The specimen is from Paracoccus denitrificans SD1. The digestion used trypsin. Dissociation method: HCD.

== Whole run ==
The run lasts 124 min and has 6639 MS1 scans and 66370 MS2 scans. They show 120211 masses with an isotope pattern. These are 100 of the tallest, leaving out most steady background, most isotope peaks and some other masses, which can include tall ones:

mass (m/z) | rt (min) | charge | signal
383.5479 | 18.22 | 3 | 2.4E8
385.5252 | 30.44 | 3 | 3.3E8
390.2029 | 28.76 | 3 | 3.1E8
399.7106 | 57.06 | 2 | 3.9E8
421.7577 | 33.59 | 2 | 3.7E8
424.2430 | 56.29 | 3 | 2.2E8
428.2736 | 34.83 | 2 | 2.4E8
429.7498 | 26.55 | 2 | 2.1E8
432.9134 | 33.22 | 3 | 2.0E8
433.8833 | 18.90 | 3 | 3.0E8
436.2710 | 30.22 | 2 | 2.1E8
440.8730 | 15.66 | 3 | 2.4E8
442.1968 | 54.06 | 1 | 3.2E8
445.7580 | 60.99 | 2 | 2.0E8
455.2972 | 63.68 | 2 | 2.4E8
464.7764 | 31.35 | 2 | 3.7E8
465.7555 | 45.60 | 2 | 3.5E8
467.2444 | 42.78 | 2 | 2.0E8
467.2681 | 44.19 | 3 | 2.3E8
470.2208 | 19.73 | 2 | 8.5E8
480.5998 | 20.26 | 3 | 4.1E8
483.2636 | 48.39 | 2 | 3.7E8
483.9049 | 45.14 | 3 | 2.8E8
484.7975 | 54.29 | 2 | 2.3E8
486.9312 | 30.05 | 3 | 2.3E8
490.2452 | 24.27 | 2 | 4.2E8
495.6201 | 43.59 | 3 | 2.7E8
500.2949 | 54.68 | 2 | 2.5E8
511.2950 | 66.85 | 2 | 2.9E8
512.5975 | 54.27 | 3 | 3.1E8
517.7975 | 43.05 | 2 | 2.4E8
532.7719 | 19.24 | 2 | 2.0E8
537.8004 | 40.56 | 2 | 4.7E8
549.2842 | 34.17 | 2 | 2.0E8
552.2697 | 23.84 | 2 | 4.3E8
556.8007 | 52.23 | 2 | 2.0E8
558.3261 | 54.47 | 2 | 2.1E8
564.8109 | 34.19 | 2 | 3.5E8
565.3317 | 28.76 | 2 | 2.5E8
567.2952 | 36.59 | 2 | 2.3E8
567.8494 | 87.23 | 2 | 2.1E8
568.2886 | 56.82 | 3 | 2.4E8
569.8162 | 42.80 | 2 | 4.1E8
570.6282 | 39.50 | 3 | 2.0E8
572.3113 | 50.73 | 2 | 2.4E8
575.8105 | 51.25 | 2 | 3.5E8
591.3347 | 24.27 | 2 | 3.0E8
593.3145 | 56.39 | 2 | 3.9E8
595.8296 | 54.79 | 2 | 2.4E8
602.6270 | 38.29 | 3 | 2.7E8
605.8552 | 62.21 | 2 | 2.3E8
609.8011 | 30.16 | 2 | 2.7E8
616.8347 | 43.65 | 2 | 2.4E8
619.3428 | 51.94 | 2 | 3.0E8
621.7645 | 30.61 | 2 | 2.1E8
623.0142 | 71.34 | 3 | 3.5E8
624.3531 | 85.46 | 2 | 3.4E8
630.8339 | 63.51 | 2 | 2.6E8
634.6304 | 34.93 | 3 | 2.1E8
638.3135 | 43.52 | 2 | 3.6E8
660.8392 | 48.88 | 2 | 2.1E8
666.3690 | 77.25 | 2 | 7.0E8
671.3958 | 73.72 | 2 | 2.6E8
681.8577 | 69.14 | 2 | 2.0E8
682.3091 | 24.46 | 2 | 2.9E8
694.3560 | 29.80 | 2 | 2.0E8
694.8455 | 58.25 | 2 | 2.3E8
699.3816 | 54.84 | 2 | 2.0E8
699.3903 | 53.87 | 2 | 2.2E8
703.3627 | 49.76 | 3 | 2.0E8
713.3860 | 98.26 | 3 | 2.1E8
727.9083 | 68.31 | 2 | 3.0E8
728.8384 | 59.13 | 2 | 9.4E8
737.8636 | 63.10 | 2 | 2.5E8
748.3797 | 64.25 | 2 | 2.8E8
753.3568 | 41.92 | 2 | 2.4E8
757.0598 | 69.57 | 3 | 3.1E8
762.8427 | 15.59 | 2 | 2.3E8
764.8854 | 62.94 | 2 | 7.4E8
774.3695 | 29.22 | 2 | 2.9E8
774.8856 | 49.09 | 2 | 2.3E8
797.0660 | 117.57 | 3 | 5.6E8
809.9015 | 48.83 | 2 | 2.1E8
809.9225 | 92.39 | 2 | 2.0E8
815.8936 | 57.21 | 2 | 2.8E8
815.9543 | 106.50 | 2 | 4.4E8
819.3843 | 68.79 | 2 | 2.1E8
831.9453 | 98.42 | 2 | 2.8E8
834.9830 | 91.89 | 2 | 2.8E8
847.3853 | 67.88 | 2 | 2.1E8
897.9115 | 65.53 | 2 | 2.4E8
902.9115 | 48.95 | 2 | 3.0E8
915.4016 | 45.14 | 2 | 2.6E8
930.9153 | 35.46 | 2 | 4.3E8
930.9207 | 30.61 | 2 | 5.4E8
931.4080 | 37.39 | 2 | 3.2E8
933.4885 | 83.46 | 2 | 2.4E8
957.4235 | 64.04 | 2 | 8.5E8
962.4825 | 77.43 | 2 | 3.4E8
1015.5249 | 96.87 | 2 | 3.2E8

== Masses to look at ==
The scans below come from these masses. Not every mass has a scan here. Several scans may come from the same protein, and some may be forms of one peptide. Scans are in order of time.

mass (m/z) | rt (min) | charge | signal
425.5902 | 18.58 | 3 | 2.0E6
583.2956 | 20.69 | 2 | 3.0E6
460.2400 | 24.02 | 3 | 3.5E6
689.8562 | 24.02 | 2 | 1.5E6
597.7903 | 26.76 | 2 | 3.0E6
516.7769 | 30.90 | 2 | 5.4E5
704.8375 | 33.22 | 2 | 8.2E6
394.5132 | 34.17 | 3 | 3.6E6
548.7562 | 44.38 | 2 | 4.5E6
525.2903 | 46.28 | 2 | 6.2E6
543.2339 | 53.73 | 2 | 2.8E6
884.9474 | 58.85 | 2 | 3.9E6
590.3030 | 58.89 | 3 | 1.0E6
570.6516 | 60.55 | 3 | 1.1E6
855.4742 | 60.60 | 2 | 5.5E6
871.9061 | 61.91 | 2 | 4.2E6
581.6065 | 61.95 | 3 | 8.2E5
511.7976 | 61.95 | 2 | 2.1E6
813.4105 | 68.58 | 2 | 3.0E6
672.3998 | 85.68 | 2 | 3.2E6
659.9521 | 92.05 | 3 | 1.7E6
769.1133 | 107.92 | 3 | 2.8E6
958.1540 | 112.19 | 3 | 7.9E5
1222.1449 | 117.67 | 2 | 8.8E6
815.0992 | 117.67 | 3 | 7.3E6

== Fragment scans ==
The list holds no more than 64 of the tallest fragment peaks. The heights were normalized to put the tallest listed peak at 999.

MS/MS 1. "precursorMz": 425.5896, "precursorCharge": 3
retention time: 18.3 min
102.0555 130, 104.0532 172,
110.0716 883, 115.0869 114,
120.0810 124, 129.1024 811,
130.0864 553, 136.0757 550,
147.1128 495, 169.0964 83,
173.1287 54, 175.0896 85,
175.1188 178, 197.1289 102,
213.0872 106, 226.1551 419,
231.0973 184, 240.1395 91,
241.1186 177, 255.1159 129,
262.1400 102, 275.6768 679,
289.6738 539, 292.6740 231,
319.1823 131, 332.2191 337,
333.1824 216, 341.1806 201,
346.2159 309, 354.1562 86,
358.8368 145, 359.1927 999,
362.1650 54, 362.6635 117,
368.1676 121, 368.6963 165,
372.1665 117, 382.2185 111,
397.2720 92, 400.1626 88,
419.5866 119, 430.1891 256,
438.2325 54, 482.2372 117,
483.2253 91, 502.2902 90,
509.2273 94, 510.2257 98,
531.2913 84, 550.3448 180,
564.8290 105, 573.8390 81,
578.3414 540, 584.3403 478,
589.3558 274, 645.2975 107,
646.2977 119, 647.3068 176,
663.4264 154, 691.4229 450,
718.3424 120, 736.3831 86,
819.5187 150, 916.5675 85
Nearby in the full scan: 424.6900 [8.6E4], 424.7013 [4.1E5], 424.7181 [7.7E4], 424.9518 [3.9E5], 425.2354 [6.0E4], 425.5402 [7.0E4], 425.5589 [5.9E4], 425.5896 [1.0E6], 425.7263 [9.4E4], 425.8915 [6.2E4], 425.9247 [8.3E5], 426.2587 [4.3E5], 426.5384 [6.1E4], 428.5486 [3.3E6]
Assignment: unidentified

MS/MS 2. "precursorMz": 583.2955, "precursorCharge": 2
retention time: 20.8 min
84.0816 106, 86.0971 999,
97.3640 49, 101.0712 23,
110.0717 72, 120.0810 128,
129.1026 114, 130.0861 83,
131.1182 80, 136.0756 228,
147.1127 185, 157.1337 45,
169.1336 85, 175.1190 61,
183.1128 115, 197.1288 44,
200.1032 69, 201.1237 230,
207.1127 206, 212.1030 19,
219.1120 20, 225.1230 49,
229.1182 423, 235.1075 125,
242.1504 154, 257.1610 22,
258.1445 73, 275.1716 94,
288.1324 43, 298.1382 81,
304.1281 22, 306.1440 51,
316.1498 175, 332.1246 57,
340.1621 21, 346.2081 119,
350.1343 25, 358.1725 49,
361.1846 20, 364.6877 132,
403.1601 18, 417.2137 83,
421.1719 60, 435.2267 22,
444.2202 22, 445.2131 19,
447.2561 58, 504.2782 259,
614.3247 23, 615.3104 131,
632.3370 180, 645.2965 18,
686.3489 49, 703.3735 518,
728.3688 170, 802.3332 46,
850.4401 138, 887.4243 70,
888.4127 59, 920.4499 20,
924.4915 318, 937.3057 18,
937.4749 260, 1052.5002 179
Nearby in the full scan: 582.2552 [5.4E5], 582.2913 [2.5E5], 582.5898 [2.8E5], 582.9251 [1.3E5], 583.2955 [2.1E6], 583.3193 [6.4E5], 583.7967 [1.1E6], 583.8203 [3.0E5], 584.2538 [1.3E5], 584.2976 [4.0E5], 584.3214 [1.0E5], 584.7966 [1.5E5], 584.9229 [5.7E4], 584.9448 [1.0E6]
Assignment: LDSFAQGTAQK
ID confidence: almost certain, 99%
Also possible: none
From: Enoyl-CoA hydratase/isomerase (Pden_2560, A1B553)
Peak annotations: y1 = 147.1127, y2 = 275.1716, y3 = 346.2081, y4 = 447.2561, y5 = 504.2782, y6 = 632.3370, y7 = 703.3735, y8 = 850.4401, y9 = 937.4749, y10 = 1052.5002, b2 = 229.1182, b3 = 316.1498, y1-H2O = 129.1026, y1-NH3 = 130.0861, y2-H2O = 257.1610, y2-NH3 = 258.1445, y6-H2O = 614.3247, y6-NH3 = 615.3104, y7-NH3 = 686.3489, y8-NH3 2+ = 417.2137, y9-NH3 = 920.4499, b3-H2O = 298.1382, b4-H2O = 445.2131, a2 = 201.1237, int AQ = 200.1032, int SF-CO = 207.1127, int FA = 219.1120, int SF = 235.1075, int SFA-H2O = 288.1324, int SFA = 306.1440, int DSF-H2O = 332.1246, int DSF = 350.1343, int AQGT = 358.1725, int DSFA = 421.1719, imm(K-NH3) = 84.0816, imm(L/I) = 86.0971, imm(Q) = 101.0712, imm(F) = 120.0810

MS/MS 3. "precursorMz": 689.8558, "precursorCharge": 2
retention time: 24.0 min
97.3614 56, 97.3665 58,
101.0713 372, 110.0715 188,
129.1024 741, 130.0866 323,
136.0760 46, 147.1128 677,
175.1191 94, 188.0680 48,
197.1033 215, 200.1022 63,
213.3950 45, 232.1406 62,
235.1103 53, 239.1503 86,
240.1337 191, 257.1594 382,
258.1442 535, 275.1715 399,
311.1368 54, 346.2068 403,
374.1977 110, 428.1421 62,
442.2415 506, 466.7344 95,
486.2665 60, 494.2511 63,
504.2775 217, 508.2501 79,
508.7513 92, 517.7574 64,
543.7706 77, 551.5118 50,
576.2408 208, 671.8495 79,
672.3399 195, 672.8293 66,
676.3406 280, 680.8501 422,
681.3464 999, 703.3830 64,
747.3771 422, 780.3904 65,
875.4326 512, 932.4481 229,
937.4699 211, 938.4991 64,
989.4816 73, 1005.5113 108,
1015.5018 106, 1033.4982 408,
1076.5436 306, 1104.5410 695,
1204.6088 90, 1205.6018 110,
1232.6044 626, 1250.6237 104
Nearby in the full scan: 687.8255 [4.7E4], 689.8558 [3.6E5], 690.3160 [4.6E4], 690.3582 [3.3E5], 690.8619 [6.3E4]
Against scan 2, the neutral mass is about 213.12 Da heavier. Shared peaks include scan 2's y1, y2, y3, y5, y7 and y9. Moved by the same mass: scan 2's b2 to 442.2415 (b4 here).
Assignment: GRLDSFAQGTAQK
ID confidence: almost certain, 99%
Also possible: none
From: Enoyl-CoA hydratase/isomerase (Pden_2560, A1B553)
Peak annotations: y1 = 147.1128, y2 = 275.1715, y3 = 346.2068, y5 = 504.2775, y7 = 703.3830, y9 = 937.4699, b4 = 442.2415, b6 = 676.3406, b7 = 747.3771, b7 2+ = 374.1977, b8 = 875.4326, b9 = 932.4481, b9 2+ = 466.7344, b10 = 1033.4982, b11 = 1104.5410, b12 = 1232.6044, y1-H2O = 129.1024, y1-NH3 = 130.0866, y2-H2O = 257.1594, y2-NH3 = 258.1442, y5-H2O = 486.2665, y10-H2O 2+ = 517.7574, b2-NH3 = 197.1033, b10-H2O = 1015.5018, b10-H2O 2+ = 508.2501, b10-NH3 2+ = 508.7513, b11-H2O 2+ = 543.7706, a10 = 1005.5113, a11 = 1076.5436, a12 = 1204.6088, parent-H2O 2+ = 680.8501, parent-NH3 2+ = 681.3464, int AQ = 200.1022, imm(Q) = 101.0713, a12 13C = 1205.6018

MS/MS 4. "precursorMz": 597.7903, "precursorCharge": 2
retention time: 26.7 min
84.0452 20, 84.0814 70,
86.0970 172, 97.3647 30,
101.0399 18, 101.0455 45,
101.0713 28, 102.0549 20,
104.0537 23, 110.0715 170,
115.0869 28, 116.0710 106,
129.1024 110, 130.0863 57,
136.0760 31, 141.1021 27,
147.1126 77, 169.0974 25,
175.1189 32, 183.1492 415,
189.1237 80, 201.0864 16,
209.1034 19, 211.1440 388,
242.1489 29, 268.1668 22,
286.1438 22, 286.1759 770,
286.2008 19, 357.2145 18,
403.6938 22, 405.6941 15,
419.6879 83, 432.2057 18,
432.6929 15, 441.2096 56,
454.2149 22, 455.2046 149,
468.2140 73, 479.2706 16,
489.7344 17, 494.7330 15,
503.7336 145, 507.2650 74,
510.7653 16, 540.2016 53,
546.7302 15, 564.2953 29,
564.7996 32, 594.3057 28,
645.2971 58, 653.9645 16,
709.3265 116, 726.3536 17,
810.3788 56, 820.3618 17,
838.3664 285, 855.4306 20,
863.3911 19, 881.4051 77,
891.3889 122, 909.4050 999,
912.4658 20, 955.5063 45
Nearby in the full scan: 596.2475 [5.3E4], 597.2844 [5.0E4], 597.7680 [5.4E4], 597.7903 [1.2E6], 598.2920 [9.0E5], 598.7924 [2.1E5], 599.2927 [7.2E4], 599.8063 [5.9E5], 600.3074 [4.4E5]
Assignment: AGLQHSDEAPLG
ID confidence: almost certain, 99%
Also possible: none
From: TRAP transporter small permease protein (Pden_4716, A1BB83)
Peak annotations: y2 = 189.1237, y3 = 286.1759, y4 = 357.2145, b3 = 242.1489, b5 = 507.2650, b6 = 594.3057, b7 = 709.3265, b8 = 838.3664, b8 2+ = 419.6879, b9 = 909.4050, b9 2+ = 455.2046, b10 2+ = 503.7336, y3-H2O = 268.1668, y9-H2O 2+ = 468.2140, b8-H2O = 820.3618, b9-H2O = 891.3889, b10-H2O 2+ = 494.7330, a2 = 101.0713, a5 = 479.2706, a8 = 810.3788, a9 = 881.4051, int AP-CO = 141.1021, int AP = 169.0974, int PL-CO = 183.1492, int EA = 201.0864, int PL = 211.1440, imm(E-H2O) = 84.0452, imm(L/I) = 86.0970, imm(E) = 102.0549, imm(H) = 110.0715

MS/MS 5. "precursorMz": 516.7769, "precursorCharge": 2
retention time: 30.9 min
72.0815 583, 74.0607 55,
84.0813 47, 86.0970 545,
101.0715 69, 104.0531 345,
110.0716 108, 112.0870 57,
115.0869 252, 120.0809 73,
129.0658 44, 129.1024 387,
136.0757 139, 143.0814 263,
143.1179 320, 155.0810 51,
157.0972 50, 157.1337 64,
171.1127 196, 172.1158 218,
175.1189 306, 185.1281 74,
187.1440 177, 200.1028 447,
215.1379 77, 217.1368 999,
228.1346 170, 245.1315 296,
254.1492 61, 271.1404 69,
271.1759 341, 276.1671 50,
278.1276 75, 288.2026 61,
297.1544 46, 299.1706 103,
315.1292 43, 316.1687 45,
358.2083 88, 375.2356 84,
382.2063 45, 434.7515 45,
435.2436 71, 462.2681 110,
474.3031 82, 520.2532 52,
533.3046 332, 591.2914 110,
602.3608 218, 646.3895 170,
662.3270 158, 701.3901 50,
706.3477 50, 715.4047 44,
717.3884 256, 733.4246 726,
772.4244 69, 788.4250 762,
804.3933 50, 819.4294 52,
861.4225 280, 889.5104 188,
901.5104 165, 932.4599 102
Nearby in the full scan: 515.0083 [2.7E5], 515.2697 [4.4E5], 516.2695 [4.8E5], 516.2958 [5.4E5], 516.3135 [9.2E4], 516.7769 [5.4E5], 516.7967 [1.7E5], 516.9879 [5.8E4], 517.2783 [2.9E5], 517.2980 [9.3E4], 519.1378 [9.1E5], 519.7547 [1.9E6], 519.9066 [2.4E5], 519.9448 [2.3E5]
Assignment: MLADQVVTR
ID confidence: almost certain, 99%
Also possible: none
From: Secreted periplasmic protein (Pden_2766, A1B5Q6)
Peak annotations: y1 = 175.1189, y2 = 276.1671, y3 = 375.2356, y4 = 474.3031, y5 = 602.3608, y6 = 717.3884, y7 = 788.4250, y8 = 901.5104, b2 = 245.1315, b3 = 316.1687, y3-NH3 = 358.2083, a2 = 217.1368, int LA-CO = 157.1337, int LA = 185.1281, int QV = 228.1346, int ADQ = 315.1292, imm(V) = 72.0815, imm(T) = 74.0607, imm(L/I) = 86.0970, imm(Q) = 101.0715, imm(M) = 104.0531, imm(R-NH3) = 112.0870

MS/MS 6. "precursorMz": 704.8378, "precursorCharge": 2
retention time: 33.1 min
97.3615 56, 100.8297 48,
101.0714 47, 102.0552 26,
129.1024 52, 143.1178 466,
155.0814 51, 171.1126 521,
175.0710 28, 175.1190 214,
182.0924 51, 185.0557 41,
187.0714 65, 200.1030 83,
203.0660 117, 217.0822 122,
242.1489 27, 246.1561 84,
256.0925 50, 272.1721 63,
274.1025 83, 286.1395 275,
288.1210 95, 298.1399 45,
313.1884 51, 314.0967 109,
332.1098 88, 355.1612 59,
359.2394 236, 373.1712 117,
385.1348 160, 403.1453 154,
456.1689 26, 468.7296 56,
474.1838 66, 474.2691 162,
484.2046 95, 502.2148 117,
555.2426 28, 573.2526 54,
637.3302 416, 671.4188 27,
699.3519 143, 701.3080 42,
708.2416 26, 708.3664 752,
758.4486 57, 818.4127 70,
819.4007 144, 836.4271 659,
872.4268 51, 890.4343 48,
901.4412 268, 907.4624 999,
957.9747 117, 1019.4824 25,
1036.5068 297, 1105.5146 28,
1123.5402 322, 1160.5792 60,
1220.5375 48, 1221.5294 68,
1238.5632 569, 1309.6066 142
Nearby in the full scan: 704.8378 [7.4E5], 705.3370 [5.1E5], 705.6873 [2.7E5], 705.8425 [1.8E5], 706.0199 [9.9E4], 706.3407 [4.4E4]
Assignment: VADSEAQAYDLAR
ID confidence: almost certain, 99%
Also possible: none
From: Enoyl-CoA hydratase/isomerase (Pden_2560, A1B553)
Peak annotations: y1 = 175.1190, y2 = 246.1561, y3 = 359.2394, y4 = 474.2691, y5 = 637.3302, y6 = 708.3664, y7 = 836.4271, y8 = 907.4624, y9 = 1036.5068, y10 = 1123.5402, y11 = 1238.5632, y12 = 1309.6066, b2 = 171.1126, b3 = 286.1395, b4 = 373.1712, b5 = 502.2148, b6 = 573.2526, b7 = 701.3080, y7-H2O = 818.4127, y7-NH3 = 819.4007, y8-NH3 = 890.4343, y9-NH3 = 1019.4824, y11-NH3 = 1221.5294, b4-H2O = 355.1612, b5-H2O = 484.2046, b6-H2O = 555.2426, a2 = 143.1178, int DS-CO = 175.0710, int DS-H2O = 185.0557, int AD = 187.0714, int AQ = 200.1030, int DS = 203.0660, int SE = 217.0822, int ADS-H2O = 256.0925, int ADS = 274.1025, int SEA = 288.1210, int DSE-H2O = 314.0967, int DSE = 332.1098, int ADSE = 403.1453, imm(Q) = 101.0714, imm(E) = 102.0552

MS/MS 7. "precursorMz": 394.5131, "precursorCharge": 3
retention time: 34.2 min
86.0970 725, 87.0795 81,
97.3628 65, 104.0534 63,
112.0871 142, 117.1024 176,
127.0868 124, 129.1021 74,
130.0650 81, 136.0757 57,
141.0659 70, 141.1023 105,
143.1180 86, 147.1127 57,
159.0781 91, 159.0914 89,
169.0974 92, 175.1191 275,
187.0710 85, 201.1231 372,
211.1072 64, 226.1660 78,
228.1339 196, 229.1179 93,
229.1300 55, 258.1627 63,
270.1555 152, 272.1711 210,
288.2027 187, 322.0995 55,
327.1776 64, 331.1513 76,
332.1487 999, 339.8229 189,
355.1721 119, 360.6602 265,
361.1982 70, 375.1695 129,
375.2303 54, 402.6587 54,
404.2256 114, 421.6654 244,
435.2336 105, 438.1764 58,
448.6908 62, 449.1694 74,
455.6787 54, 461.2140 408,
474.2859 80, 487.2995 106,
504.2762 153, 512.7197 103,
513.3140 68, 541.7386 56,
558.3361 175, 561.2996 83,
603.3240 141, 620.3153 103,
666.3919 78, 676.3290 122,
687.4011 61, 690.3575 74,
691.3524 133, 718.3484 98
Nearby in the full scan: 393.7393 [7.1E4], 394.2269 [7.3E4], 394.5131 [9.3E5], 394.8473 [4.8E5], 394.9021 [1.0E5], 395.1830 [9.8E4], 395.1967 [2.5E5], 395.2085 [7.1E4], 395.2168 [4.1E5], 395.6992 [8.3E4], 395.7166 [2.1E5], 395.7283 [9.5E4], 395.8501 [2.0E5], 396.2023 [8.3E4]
Assignment: unidentified

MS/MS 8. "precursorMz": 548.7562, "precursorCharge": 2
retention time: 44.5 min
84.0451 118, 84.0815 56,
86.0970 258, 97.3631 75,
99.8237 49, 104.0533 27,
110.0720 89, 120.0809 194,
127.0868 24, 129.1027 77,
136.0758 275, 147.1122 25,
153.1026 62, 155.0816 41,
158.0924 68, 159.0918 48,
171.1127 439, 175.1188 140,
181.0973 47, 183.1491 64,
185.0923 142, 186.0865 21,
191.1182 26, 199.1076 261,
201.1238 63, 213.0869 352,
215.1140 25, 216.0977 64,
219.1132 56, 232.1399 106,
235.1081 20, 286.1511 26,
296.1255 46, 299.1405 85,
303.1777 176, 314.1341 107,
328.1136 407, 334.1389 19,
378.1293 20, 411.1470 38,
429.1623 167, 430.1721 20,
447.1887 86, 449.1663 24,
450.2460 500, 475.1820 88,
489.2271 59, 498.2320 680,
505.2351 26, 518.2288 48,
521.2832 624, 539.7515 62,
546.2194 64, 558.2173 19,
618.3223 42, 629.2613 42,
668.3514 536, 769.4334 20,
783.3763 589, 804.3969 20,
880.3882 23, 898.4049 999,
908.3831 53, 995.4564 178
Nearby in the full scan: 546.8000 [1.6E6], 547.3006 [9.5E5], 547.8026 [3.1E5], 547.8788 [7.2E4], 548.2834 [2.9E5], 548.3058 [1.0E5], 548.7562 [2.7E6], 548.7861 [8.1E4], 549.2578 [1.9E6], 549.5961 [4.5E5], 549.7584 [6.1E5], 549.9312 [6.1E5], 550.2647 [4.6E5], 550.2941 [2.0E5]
Assignment: TPDDFAFAGR
ID confidence: almost certain, 99%
Also possible: none
From: Secreted periplasmic protein (Pden_2766, A1B5Q6)
Peak annotations: y1 = 175.1188, y2 = 232.1399, y3 = 303.1777, y4 = 450.2460, y5 = 521.2832, y6 = 668.3514, y7 = 783.3763, y8 = 898.4049, y9 = 995.4564, y9 2+ = 498.2320, b2 = 199.1076, b3 = 314.1341, b4 = 429.1623, y1-NH3 = 158.0924, y2-NH3 = 215.1140, y3-NH3 = 286.1511, y8-H2O = 880.3882, y9-H2O 2+ = 489.2271, b2-H2O = 181.0973, b3-H2O = 296.1255, b4-H2O = 411.1470, b5-H2O = 558.2173, b6-H2O = 629.2613, a2 = 171.1127, parent-H2O 2+ = 539.7515, int PD-CO = 185.0923, int FA-CO = 191.1182, int PD = 213.0869, int FA = 219.1132, int PDD = 328.1136, int DFA = 334.1389, int DDF = 378.1293, int DDFA = 449.1663, int PDDF = 475.1820, int PDDFA = 546.2194, imm(F) = 120.0809

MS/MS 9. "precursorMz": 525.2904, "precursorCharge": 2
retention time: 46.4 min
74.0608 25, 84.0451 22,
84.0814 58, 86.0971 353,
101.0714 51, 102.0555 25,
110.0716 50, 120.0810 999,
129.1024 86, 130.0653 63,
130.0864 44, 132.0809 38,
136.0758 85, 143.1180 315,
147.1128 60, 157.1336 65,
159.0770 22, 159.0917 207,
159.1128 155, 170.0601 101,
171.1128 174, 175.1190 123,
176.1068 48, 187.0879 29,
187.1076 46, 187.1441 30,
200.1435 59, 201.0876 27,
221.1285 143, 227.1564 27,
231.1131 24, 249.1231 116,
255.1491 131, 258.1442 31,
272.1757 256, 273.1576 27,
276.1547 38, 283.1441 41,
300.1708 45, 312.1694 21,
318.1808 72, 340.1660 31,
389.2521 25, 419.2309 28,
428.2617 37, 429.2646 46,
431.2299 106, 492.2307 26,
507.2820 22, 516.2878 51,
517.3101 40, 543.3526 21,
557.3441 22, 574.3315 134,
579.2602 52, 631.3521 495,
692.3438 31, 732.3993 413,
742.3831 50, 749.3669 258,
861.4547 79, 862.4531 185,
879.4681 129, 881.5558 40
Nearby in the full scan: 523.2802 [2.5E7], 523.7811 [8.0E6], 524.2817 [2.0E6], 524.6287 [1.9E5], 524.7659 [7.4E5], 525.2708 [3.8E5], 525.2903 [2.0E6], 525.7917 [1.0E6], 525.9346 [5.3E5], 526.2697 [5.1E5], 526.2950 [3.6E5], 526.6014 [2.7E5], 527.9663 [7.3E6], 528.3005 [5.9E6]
Assignment: GLFTGGGATIR
ID confidence: almost certain, 99%
Also possible: none
From: Enoyl-CoA hydratase/isomerase (Pden_2560, A1B553)
Peak annotations: y1 = 175.1190, y3 = 389.2521, y5 = 517.3101, y6 = 574.3315, y7 = 631.3521, y8 = 732.3993, y9 = 879.4681, b2 = 171.1128, b3 = 318.1808, b4 = 419.2309, y9-H2O = 861.4547, y9-H2O 2+ = 431.2299, b3-H2O = 300.1708, a2 = 143.1180, parent-H2O 2+ = 516.2878, int TG = 159.0770, int FT-CO = 221.1285, int FT-H2O = 231.1131, int FT = 249.1231, imm(T) = 74.0608, imm(L/I) = 86.0971, imm(F) = 120.0810

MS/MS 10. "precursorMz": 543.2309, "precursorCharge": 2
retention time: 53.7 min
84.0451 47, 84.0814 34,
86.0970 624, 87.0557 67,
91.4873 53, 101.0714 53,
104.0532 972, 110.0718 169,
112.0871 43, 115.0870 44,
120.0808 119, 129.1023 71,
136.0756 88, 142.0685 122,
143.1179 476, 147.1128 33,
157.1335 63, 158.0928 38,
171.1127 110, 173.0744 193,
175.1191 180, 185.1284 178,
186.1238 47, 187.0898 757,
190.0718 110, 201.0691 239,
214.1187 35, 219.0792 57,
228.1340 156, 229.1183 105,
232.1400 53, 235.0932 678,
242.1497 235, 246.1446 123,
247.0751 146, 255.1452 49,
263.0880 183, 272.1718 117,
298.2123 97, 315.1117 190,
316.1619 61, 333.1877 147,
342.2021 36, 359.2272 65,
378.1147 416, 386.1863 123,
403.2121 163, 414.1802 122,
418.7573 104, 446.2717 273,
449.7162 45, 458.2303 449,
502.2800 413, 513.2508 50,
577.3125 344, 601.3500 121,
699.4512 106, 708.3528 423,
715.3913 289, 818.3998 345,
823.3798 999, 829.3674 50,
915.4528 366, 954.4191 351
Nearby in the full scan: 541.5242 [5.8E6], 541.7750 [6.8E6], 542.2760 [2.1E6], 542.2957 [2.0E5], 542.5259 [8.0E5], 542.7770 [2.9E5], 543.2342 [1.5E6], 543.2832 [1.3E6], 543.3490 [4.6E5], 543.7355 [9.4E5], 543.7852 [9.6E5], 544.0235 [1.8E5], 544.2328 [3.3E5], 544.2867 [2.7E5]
Assignment: MMDMMLTGR
ID confidence: highly likely, 90%
Also possible: none
From: Enoyl-CoA hydratase/isomerase (Pden_2560, A1B553)
Peak annotations: y1 = 175.1191, y2 = 232.1400, y3 = 333.1877, y4 = 446.2717, y5 = 577.3125, y6 = 708.3528, y7 = 823.3798, y8 = 954.4191, b2 = 263.0880, b3 = 378.1147, y1-NH3 = 158.0928, y3-NH3 = 316.1619, a2 = 235.0932, int MD-CO = 219.0792, int MD = 247.0751, imm(L/I) = 86.0970, imm(M) = 104.0532, imm(R-NH3) = 112.0871

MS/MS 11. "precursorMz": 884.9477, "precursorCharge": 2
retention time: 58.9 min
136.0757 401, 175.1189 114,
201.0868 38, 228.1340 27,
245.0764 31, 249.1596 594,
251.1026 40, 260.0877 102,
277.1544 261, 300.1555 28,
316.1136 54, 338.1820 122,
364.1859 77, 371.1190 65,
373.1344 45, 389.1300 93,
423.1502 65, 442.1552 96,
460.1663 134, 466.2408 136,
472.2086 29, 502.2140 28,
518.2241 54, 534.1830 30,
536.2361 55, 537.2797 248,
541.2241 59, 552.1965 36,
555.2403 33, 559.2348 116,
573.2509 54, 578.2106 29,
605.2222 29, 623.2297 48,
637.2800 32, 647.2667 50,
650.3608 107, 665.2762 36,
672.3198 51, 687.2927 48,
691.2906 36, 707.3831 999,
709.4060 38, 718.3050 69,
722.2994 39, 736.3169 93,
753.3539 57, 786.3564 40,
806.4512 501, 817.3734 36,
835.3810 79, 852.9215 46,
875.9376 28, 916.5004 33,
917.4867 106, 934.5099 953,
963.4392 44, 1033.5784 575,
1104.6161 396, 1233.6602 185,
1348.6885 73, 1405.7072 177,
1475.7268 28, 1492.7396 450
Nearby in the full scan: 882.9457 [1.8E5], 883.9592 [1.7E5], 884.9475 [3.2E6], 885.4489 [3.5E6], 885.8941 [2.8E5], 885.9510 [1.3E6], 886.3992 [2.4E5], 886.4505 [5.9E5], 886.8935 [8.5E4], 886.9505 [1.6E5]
Assignment: LYSGDEAVQVGLAQYR
ID confidence: almost certain, 99%
Also possible: none
From: Enoyl-CoA hydratase/isomerase (Pden_2560, A1B553)
Peak annotations: y1 = 175.1189, y2 = 338.1820, y3 = 466.2408, y4 = 537.2797, y5 = 650.3608, y6 = 707.3831, y7 = 806.4512, y8 = 934.5099, y9 = 1033.5784, y10 = 1104.6161, y11 = 1233.6602, y12 = 1348.6885, y13 = 1405.7072, y14 = 1492.7396, b2 = 277.1544, b3 = 364.1859, b5 = 536.2361, b6 = 665.2762, b7 = 736.3169, b8 = 835.3810, b9 = 963.4392, y8-NH3 = 917.4867, b5-H2O = 518.2241, b6-H2O = 647.2667, b7-H2O = 718.3050, b8-H2O = 817.3734, a2 = 249.1596, a6 = 637.2800, parent-H2O 2+ = 875.9376, int EA = 201.0868, int VQ = 228.1340, int DE = 245.0764, int YS = 251.1026, int SGD = 260.0877, int EAV = 300.1555, int DEA = 316.1136, int GDEA = 373.1344, int SGDE = 389.1300, int YSGD = 423.1502, imm(Y) = 136.0757

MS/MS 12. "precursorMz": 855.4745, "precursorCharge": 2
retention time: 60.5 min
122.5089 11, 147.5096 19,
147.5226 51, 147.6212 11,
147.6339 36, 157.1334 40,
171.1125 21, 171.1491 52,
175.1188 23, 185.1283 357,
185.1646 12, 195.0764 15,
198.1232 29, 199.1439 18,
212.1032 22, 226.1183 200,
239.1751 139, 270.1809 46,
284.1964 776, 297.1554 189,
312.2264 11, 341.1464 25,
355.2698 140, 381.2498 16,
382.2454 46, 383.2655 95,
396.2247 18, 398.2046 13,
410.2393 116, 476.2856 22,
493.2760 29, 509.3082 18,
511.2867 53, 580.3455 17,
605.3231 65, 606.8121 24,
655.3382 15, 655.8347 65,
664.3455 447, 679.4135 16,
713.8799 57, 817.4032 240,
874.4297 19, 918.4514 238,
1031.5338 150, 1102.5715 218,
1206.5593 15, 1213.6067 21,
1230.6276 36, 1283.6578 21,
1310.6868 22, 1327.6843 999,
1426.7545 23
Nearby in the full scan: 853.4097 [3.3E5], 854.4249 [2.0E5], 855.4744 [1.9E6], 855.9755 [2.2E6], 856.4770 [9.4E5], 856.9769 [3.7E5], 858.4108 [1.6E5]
Assignment: IAVVPQAITPDEVTTR
ID confidence: almost certain, 99%
Also possible: none
From: Secreted periplasmic protein (Pden_2766, A1B5Q6)
Peak annotations: y1 = 175.1188, y4 = 476.2856, y5 = 605.3231, y7 = 817.4032, y8 = 918.4514, y9 = 1031.5338, y10 = 1102.5715, y11 = 1230.6276, y12 = 1327.6843, y12 2+ = 664.3455, y13 = 1426.7545, y13 2+ = 713.8799, b2 = 185.1283, b3 = 284.1964, b4 = 383.2655, b7 = 679.4135, y11-NH3 = 1213.6067, y11-H2O 2+ = 606.8121, y12-H2O 2+ = 655.3382, y12-NH3 2+ = 655.8347, a2 = 157.1334, a4 = 355.2698, int AV = 171.1125, int VV-CO = 171.1491, int PQ-CO = 198.1232, int VV = 199.1439, int PQ = 226.1183, int AVV = 270.1809, int PQA = 297.1554, int VPQA = 396.2247, int PQAI = 410.2393, int PQAIT = 511.2867

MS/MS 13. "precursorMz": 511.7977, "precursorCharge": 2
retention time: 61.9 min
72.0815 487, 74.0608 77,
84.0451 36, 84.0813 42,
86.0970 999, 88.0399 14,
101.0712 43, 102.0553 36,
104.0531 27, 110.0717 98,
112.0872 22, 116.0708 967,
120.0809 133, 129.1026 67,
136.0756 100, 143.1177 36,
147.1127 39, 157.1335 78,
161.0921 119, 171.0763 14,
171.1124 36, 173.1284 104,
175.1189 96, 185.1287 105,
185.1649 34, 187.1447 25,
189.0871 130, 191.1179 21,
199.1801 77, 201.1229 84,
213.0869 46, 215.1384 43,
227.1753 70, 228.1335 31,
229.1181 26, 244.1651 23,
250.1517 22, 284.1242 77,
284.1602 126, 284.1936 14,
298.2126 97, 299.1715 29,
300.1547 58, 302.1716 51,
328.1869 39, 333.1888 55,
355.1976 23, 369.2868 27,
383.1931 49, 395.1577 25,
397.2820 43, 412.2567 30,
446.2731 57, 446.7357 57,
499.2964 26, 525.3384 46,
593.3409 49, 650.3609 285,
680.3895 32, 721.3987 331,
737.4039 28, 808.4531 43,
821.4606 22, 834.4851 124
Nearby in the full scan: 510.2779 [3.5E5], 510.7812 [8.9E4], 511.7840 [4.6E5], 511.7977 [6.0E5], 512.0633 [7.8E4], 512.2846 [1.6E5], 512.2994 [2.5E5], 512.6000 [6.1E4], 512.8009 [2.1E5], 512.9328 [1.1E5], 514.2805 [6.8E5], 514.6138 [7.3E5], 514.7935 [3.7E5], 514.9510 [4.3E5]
Assignment: LLAVQPDAVP
ID confidence: almost certain, 99%
Also possible: none
From: Secreted periplasmic protein (Pden_2766, A1B5Q6)
Peak annotations: y1 = 116.0708, y2 = 215.1384, b2 = 227.1753, b3 = 298.2126, b4 = 397.2820, b5 = 525.3384, b8 = 808.4531, y4-H2O = 383.1931, a2 = 199.1801, a4 = 369.2868, int AV-CO = 143.1177, int LA-CO = 157.1335, int AV = 171.1124, int LA = 185.1287, int PD = 213.0869, int VQ = 228.1335, int PDA = 284.1242, int AVQ = 299.1715, int LAVQ = 412.2567, imm(V) = 72.0815, imm(Q-NH3) = 84.0451, imm(L/I) = 86.0970, imm(D) = 88.0399, imm(Q) = 101.0712
Likely also present: TSLAGFLGTR, charge 2, m/z 511.78; its peaks: y1 = 175.1189, b2 = 189.0871, b3 = 302.1716, y3 = 333.1888, y4 = 446.2731, y5 = 593.3409, y6 = 650.3609, y7 = 721.3987, y8 = 834.4851

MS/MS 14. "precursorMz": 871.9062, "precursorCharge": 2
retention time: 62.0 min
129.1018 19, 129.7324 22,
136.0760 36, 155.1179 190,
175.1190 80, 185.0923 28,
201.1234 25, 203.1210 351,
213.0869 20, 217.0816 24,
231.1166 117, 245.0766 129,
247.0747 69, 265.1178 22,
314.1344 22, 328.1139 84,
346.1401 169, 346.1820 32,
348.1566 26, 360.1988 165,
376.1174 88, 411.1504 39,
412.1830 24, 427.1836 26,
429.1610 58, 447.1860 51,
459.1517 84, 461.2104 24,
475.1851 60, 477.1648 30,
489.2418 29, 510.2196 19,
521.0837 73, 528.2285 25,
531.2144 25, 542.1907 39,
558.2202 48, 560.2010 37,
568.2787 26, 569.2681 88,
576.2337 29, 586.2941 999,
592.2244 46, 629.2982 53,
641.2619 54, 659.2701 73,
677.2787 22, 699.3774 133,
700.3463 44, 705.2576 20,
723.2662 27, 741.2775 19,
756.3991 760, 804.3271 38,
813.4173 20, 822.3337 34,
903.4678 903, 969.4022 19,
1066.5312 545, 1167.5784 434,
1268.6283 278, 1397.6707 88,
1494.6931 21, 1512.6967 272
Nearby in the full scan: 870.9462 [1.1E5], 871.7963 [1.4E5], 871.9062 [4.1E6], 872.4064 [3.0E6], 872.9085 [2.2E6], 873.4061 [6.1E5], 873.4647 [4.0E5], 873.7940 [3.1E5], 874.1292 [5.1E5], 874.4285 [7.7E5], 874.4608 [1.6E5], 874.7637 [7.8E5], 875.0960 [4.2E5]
Assignment: VMDETTYFGLPEGQR
ID confidence: almost certain, 99%
Also possible: none
From: Enoyl-CoA hydratase/isomerase (Pden_2560, A1B553)
Peak annotations: y1 = 175.1190, y3 = 360.1988, y4 = 489.2418, y5 = 586.2941, y6 = 699.3774, y7 = 756.3991, y8 = 903.4678, y9 = 1066.5312, y10 = 1167.5784, y11 = 1268.6283, y12 = 1397.6707, y13 = 1512.6967, b2 = 231.1166, b3 = 346.1401, b4 = 475.1851, b5 = 576.2337, b6 = 677.2787, y5-H2O = 568.2787, y5-NH3 = 569.2681, y13-H2O = 1494.6931, b5-H2O = 558.2202, b6-H2O = 659.2701, b7-H2O = 822.3337, b8-H2O = 969.4022, a2 = 203.1210, int DE-CO = 217.0816, int DE = 245.0766, int MD = 247.0747, int TY = 265.1178, int MDE = 376.1174, int TYF = 412.1830, int MDET = 477.1648, imm(Y) = 136.0760

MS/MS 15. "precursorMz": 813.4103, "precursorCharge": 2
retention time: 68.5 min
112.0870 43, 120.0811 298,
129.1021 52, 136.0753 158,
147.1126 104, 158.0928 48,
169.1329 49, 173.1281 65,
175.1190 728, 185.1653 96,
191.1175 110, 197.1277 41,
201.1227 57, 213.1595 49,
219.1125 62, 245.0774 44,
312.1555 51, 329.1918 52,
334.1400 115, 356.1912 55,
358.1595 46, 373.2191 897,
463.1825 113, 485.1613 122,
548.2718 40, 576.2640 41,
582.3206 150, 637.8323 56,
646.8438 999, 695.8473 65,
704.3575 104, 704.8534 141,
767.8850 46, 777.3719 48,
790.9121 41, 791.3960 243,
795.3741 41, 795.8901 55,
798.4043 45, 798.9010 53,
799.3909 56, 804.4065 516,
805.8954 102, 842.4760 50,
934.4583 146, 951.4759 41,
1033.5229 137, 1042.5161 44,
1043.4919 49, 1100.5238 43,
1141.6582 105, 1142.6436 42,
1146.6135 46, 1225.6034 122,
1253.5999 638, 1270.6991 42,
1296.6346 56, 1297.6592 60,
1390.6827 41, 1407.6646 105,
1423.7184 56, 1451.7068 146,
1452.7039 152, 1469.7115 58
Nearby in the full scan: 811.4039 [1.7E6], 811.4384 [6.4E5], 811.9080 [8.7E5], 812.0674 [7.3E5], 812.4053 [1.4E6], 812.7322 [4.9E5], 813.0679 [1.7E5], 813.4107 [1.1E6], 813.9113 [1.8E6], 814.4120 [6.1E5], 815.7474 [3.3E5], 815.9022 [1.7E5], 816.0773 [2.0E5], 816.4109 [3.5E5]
Assignment: not identified

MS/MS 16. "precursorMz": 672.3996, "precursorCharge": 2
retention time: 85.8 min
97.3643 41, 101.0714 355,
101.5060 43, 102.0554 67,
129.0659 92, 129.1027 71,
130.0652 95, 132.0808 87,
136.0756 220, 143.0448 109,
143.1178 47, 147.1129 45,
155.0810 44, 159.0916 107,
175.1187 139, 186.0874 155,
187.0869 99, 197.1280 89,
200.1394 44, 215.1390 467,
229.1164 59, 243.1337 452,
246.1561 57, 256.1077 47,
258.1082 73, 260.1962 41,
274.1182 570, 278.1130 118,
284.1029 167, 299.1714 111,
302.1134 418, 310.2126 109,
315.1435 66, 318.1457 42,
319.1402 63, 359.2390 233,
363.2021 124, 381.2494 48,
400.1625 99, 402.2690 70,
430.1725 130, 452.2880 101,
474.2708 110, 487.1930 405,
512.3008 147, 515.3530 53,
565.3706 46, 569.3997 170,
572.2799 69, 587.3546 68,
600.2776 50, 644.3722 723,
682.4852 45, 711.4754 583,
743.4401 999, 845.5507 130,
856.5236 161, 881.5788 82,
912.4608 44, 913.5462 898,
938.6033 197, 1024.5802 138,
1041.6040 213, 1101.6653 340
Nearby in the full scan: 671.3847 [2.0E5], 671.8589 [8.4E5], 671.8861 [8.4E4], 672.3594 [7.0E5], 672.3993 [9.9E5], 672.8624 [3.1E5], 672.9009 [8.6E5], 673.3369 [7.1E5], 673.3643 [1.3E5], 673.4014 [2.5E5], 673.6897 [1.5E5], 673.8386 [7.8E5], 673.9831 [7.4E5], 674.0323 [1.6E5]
Assignment: IEYGGIPVIAALK
ID confidence: almost certain, 99%
Also possible: none
From: Enoyl-CoA hydratase/isomerase (Pden_2560, A1B553)
Peak annotations: y1 = 147.1129, y2 = 260.1962, y4 = 402.2690, y5 = 515.3530, y7 = 711.4754, y9 = 881.5788, y10 = 938.6033, y11 = 1101.6653, b2 = 243.1337, y1-H2O = 129.1027, a2 = 215.1390, int YGG = 278.1130, int IPV = 310.2126, int PVIA = 381.2494, int PVIAA = 452.2880, int PVIAAL = 565.3706, imm(E) = 102.0554, imm(Y) = 136.0756
Likely also present: DWQGIVGLDLAR, charge 2, m/z 671.86; its peaks: y1 = 175.1187, y2 = 246.1561, b2 = 302.1134, y3 = 359.2390, b3 = 430.1725, b4 = 487.1930, y5 = 587.3546, b5 = 600.2776, y6 = 644.3722, y7 = 743.4401, y8 = 856.5236, y9 = 913.5462, y10 = 1041.6040

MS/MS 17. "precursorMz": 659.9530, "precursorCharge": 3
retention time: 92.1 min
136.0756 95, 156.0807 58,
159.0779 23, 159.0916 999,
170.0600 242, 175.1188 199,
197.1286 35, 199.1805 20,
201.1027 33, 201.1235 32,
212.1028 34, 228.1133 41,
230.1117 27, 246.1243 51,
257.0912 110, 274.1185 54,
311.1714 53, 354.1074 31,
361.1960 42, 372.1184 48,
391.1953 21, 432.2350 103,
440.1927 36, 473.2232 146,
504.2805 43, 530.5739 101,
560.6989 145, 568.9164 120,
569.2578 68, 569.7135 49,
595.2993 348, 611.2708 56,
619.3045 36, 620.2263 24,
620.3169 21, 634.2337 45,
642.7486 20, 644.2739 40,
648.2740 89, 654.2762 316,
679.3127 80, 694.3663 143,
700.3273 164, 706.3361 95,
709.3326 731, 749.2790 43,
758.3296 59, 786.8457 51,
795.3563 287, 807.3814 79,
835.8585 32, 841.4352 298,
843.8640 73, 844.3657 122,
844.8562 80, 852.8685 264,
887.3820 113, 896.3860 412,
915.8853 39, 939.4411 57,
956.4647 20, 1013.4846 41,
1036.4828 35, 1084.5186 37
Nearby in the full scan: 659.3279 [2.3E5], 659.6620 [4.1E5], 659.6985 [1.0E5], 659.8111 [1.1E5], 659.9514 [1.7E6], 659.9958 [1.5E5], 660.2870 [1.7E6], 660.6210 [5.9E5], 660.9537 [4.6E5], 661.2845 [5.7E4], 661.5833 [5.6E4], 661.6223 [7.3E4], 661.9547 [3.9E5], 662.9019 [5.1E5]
Assignment: none found

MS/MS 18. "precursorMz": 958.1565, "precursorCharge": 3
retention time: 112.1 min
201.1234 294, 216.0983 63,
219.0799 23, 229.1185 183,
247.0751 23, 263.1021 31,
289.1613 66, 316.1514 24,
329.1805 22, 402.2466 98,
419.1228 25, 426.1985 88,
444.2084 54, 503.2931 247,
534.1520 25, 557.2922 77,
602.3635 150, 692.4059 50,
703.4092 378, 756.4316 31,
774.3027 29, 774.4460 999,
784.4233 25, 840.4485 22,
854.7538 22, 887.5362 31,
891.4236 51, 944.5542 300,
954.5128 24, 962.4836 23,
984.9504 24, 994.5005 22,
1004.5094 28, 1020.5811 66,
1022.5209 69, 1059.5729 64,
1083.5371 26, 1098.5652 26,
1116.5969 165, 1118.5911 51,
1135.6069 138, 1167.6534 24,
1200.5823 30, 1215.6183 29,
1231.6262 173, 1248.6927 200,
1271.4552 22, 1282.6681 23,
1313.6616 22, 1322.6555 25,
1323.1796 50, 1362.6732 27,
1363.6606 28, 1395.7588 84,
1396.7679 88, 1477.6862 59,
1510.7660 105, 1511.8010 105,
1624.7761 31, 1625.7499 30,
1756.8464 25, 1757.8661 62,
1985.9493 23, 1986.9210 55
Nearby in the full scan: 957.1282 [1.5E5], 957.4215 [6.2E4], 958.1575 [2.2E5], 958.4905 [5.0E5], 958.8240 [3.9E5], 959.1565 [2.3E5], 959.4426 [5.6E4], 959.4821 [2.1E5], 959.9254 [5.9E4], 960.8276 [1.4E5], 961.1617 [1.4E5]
Assignment: DISQLNLTHLLFDMDGDGIATVTLNR
ID confidence: almost certain, 99%
Also possible: none
From: Enoyl-CoA hydratase/isomerase (Pden_2560, A1B553)
Peak annotations: y2 = 289.1613, y3 = 402.2466, y4 = 503.2931, y5 = 602.3635, y6 = 703.4092, y7 = 774.4460, y8 = 887.5362, y9 = 944.5542, y10 = 1059.5729, y11 = 1116.5969, y12 = 1231.6262, y13 = 1362.6732, y14 = 1477.6862, y15 = 1624.7761, y18 2+ = 994.5005, y24 2+ = 1322.6555, b2 = 229.1185, b3 = 316.1514, b4 = 444.2084, b5 = 557.2922, b7 = 784.4233, b9 = 1022.5209, b10 = 1135.6069, b11 = 1248.6927, b12 = 1395.7588, b13 = 1510.7660, b15 = 1756.8464, b18 = 1985.9493, y7-H2O = 756.4316, y24-H2O 2+ = 1313.6616, b4-H2O = 426.1985, b9-H2O = 1004.5094, b10-NH3 = 1118.5911, b18-NH3 2+ = 984.9504, a2 = 201.1234, int SQ = 216.0983, int DM-CO = 219.0799, int DM = 247.0751, int FD = 263.1021, int ISQ = 329.1805, int DMDG = 419.1228, b12 13C = 1396.7679

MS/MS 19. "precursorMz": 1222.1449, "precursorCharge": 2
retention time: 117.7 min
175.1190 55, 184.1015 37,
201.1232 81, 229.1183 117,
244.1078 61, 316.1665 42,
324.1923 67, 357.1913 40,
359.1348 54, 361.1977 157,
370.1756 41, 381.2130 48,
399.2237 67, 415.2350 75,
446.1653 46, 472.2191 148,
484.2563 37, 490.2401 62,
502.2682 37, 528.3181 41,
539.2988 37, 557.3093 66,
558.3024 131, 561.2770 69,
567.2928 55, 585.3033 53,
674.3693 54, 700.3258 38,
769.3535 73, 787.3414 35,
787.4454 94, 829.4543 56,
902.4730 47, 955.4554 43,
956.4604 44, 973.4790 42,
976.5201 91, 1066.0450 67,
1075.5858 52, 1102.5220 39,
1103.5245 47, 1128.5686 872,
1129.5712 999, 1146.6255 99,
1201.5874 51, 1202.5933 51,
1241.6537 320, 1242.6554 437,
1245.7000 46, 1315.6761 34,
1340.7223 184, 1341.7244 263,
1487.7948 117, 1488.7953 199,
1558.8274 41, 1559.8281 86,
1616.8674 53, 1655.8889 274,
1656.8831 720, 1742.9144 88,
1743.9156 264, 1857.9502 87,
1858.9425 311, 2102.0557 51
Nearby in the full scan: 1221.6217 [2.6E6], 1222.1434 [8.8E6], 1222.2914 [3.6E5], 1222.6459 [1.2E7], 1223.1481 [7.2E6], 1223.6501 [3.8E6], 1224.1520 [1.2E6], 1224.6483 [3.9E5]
Assignment: NALNAETIEELVAVFSALPASGAR
ID confidence: highly likely, 85%
Also possible: none
From: Enoyl-CoA hydratase/isomerase (Pden_2560, A1B553)
Peak annotations: y1 = 175.1190, y6 = 558.3024, y9 = 829.4543, y10 = 976.5201, y11 = 1075.5858, y12 = 1146.6255, y13 = 1245.7000, y15 = 1487.7948, y16 = 1616.8674, b5 = 484.2563, b9 = 956.4604, y15 13C = 1488.7953

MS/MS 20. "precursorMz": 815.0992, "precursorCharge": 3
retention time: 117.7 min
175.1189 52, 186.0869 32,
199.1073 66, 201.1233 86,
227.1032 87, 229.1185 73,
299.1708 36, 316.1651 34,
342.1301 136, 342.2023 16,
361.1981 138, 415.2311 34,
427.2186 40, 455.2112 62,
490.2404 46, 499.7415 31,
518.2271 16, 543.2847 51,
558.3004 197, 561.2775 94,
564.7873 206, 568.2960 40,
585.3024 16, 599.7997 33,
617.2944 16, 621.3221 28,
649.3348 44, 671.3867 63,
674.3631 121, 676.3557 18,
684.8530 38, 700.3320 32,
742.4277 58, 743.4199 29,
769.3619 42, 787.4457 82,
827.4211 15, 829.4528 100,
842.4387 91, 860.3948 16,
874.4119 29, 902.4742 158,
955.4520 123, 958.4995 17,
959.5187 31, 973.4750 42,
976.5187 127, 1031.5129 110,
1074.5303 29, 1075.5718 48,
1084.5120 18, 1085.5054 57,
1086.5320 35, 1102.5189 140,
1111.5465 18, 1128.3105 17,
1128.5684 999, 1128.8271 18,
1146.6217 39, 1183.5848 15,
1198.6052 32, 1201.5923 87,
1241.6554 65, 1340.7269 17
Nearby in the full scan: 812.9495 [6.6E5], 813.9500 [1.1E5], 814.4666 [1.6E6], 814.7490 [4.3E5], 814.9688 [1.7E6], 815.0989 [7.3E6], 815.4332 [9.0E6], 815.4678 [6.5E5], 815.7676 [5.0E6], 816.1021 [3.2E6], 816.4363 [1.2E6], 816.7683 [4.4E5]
The same neutral mass as scan 19, in a different charge state and at about the same time. Recurring here: scan 19's y1, y6, y9, y10, y11 and y12.
Assignment: NALNAETIEELVAVFSALPASGAR
ID confidence: almost certain, 99%
Also possible: none
From: Enoyl-CoA hydratase/isomerase (Pden_2560, A1B553)
Peak annotations: y1 = 175.1189, y6 = 558.3004, y7 = 671.3867, y8 = 742.4277, y9 = 829.4528, y9 2+ = 415.2311, y10 = 976.5187, y11 = 1075.5718, y12 = 1146.6217, b2 = 186.0869, b3 = 299.1708, b8 = 827.4211, b10 = 1085.5054, b11 = 1198.6052, y10-H2O = 958.4995

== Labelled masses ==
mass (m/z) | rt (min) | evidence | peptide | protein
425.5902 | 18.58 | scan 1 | not assigned | -
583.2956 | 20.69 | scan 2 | LDSFAQGTAQK | Enoyl-CoA hydratase/isomerase (A1B553)
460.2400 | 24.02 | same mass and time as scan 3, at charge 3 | GRLDSFAQGTAQK | Enoyl-CoA hydratase/isomerase (A1B553)
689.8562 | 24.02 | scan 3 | GRLDSFAQGTAQK | Enoyl-CoA hydratase/isomerase (A1B553)
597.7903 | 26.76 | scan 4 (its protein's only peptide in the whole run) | AGLQHSDEAPLG | TRAP transporter small permease protein (A1BB83) (rests on one peptide)
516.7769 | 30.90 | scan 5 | MLADQVVTR | Secreted periplasmic protein (A1B5Q6)
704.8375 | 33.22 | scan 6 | VADSEAQAYDLAR | Enoyl-CoA hydratase/isomerase (A1B553)
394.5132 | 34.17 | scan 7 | not assigned | -
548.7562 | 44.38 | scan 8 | TPDDFAFAGR | Secreted periplasmic protein (A1B5Q6)
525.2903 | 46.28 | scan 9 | GLFTGGGATIR | Enoyl-CoA hydratase/isomerase (A1B553)
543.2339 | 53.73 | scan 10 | MMDMMLTGR | Enoyl-CoA hydratase/isomerase (A1B553)
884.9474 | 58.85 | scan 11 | LYSGDEAVQVGLAQYR | Enoyl-CoA hydratase/isomerase (A1B553)
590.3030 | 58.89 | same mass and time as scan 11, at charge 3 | LYSGDEAVQVGLAQYR | Enoyl-CoA hydratase/isomerase (A1B553)
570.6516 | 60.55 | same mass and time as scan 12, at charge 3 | IAVVPQAITPDEVTTR | Secreted periplasmic protein (A1B5Q6)
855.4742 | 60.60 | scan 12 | IAVVPQAITPDEVTTR | Secreted periplasmic protein (A1B5Q6)
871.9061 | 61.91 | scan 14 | VMDETTYFGLPEGQR | Enoyl-CoA hydratase/isomerase (A1B553)
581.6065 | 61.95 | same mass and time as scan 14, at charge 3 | VMDETTYFGLPEGQR | Enoyl-CoA hydratase/isomerase (A1B553)
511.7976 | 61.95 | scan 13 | LLAVQPDAVP | Secreted periplasmic protein (A1B5Q6)
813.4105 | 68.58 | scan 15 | not assigned | -
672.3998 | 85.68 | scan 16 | IEYGGIPVIAALK | Enoyl-CoA hydratase/isomerase (A1B553)
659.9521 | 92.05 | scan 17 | not assigned | -
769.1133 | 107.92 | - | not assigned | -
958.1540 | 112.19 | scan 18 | DISQLNLTHLLFDMDGDGIATVTLNR | Enoyl-CoA hydratase/isomerase (A1B553)
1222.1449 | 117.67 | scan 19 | NALNAETIEELVAVFSALPASGAR | Enoyl-CoA hydratase/isomerase (A1B553)
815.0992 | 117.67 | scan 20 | NALNAETIEELVAVFSALPASGAR | Enoyl-CoA hydratase/isomerase (A1B553)

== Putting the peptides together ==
- Scans 2, 3, 6, 9, 10, 11, 14, 16, 18, 19 and 20: 10 peptides of Enoyl-CoA hydratase/isomerase (Pden_2560, A1B553). These scans cover residues 3-28, 33-56, 100-112, 130-155, 165-202 and 249-261 of its 268 residues.
- Scans 5, 8, 12 and 13: 4 peptides of Secreted periplasmic protein (Pden_2766, A1B5Q6). These scans cover residues 44-53, 74-89 and 143-161 of its 161 residues.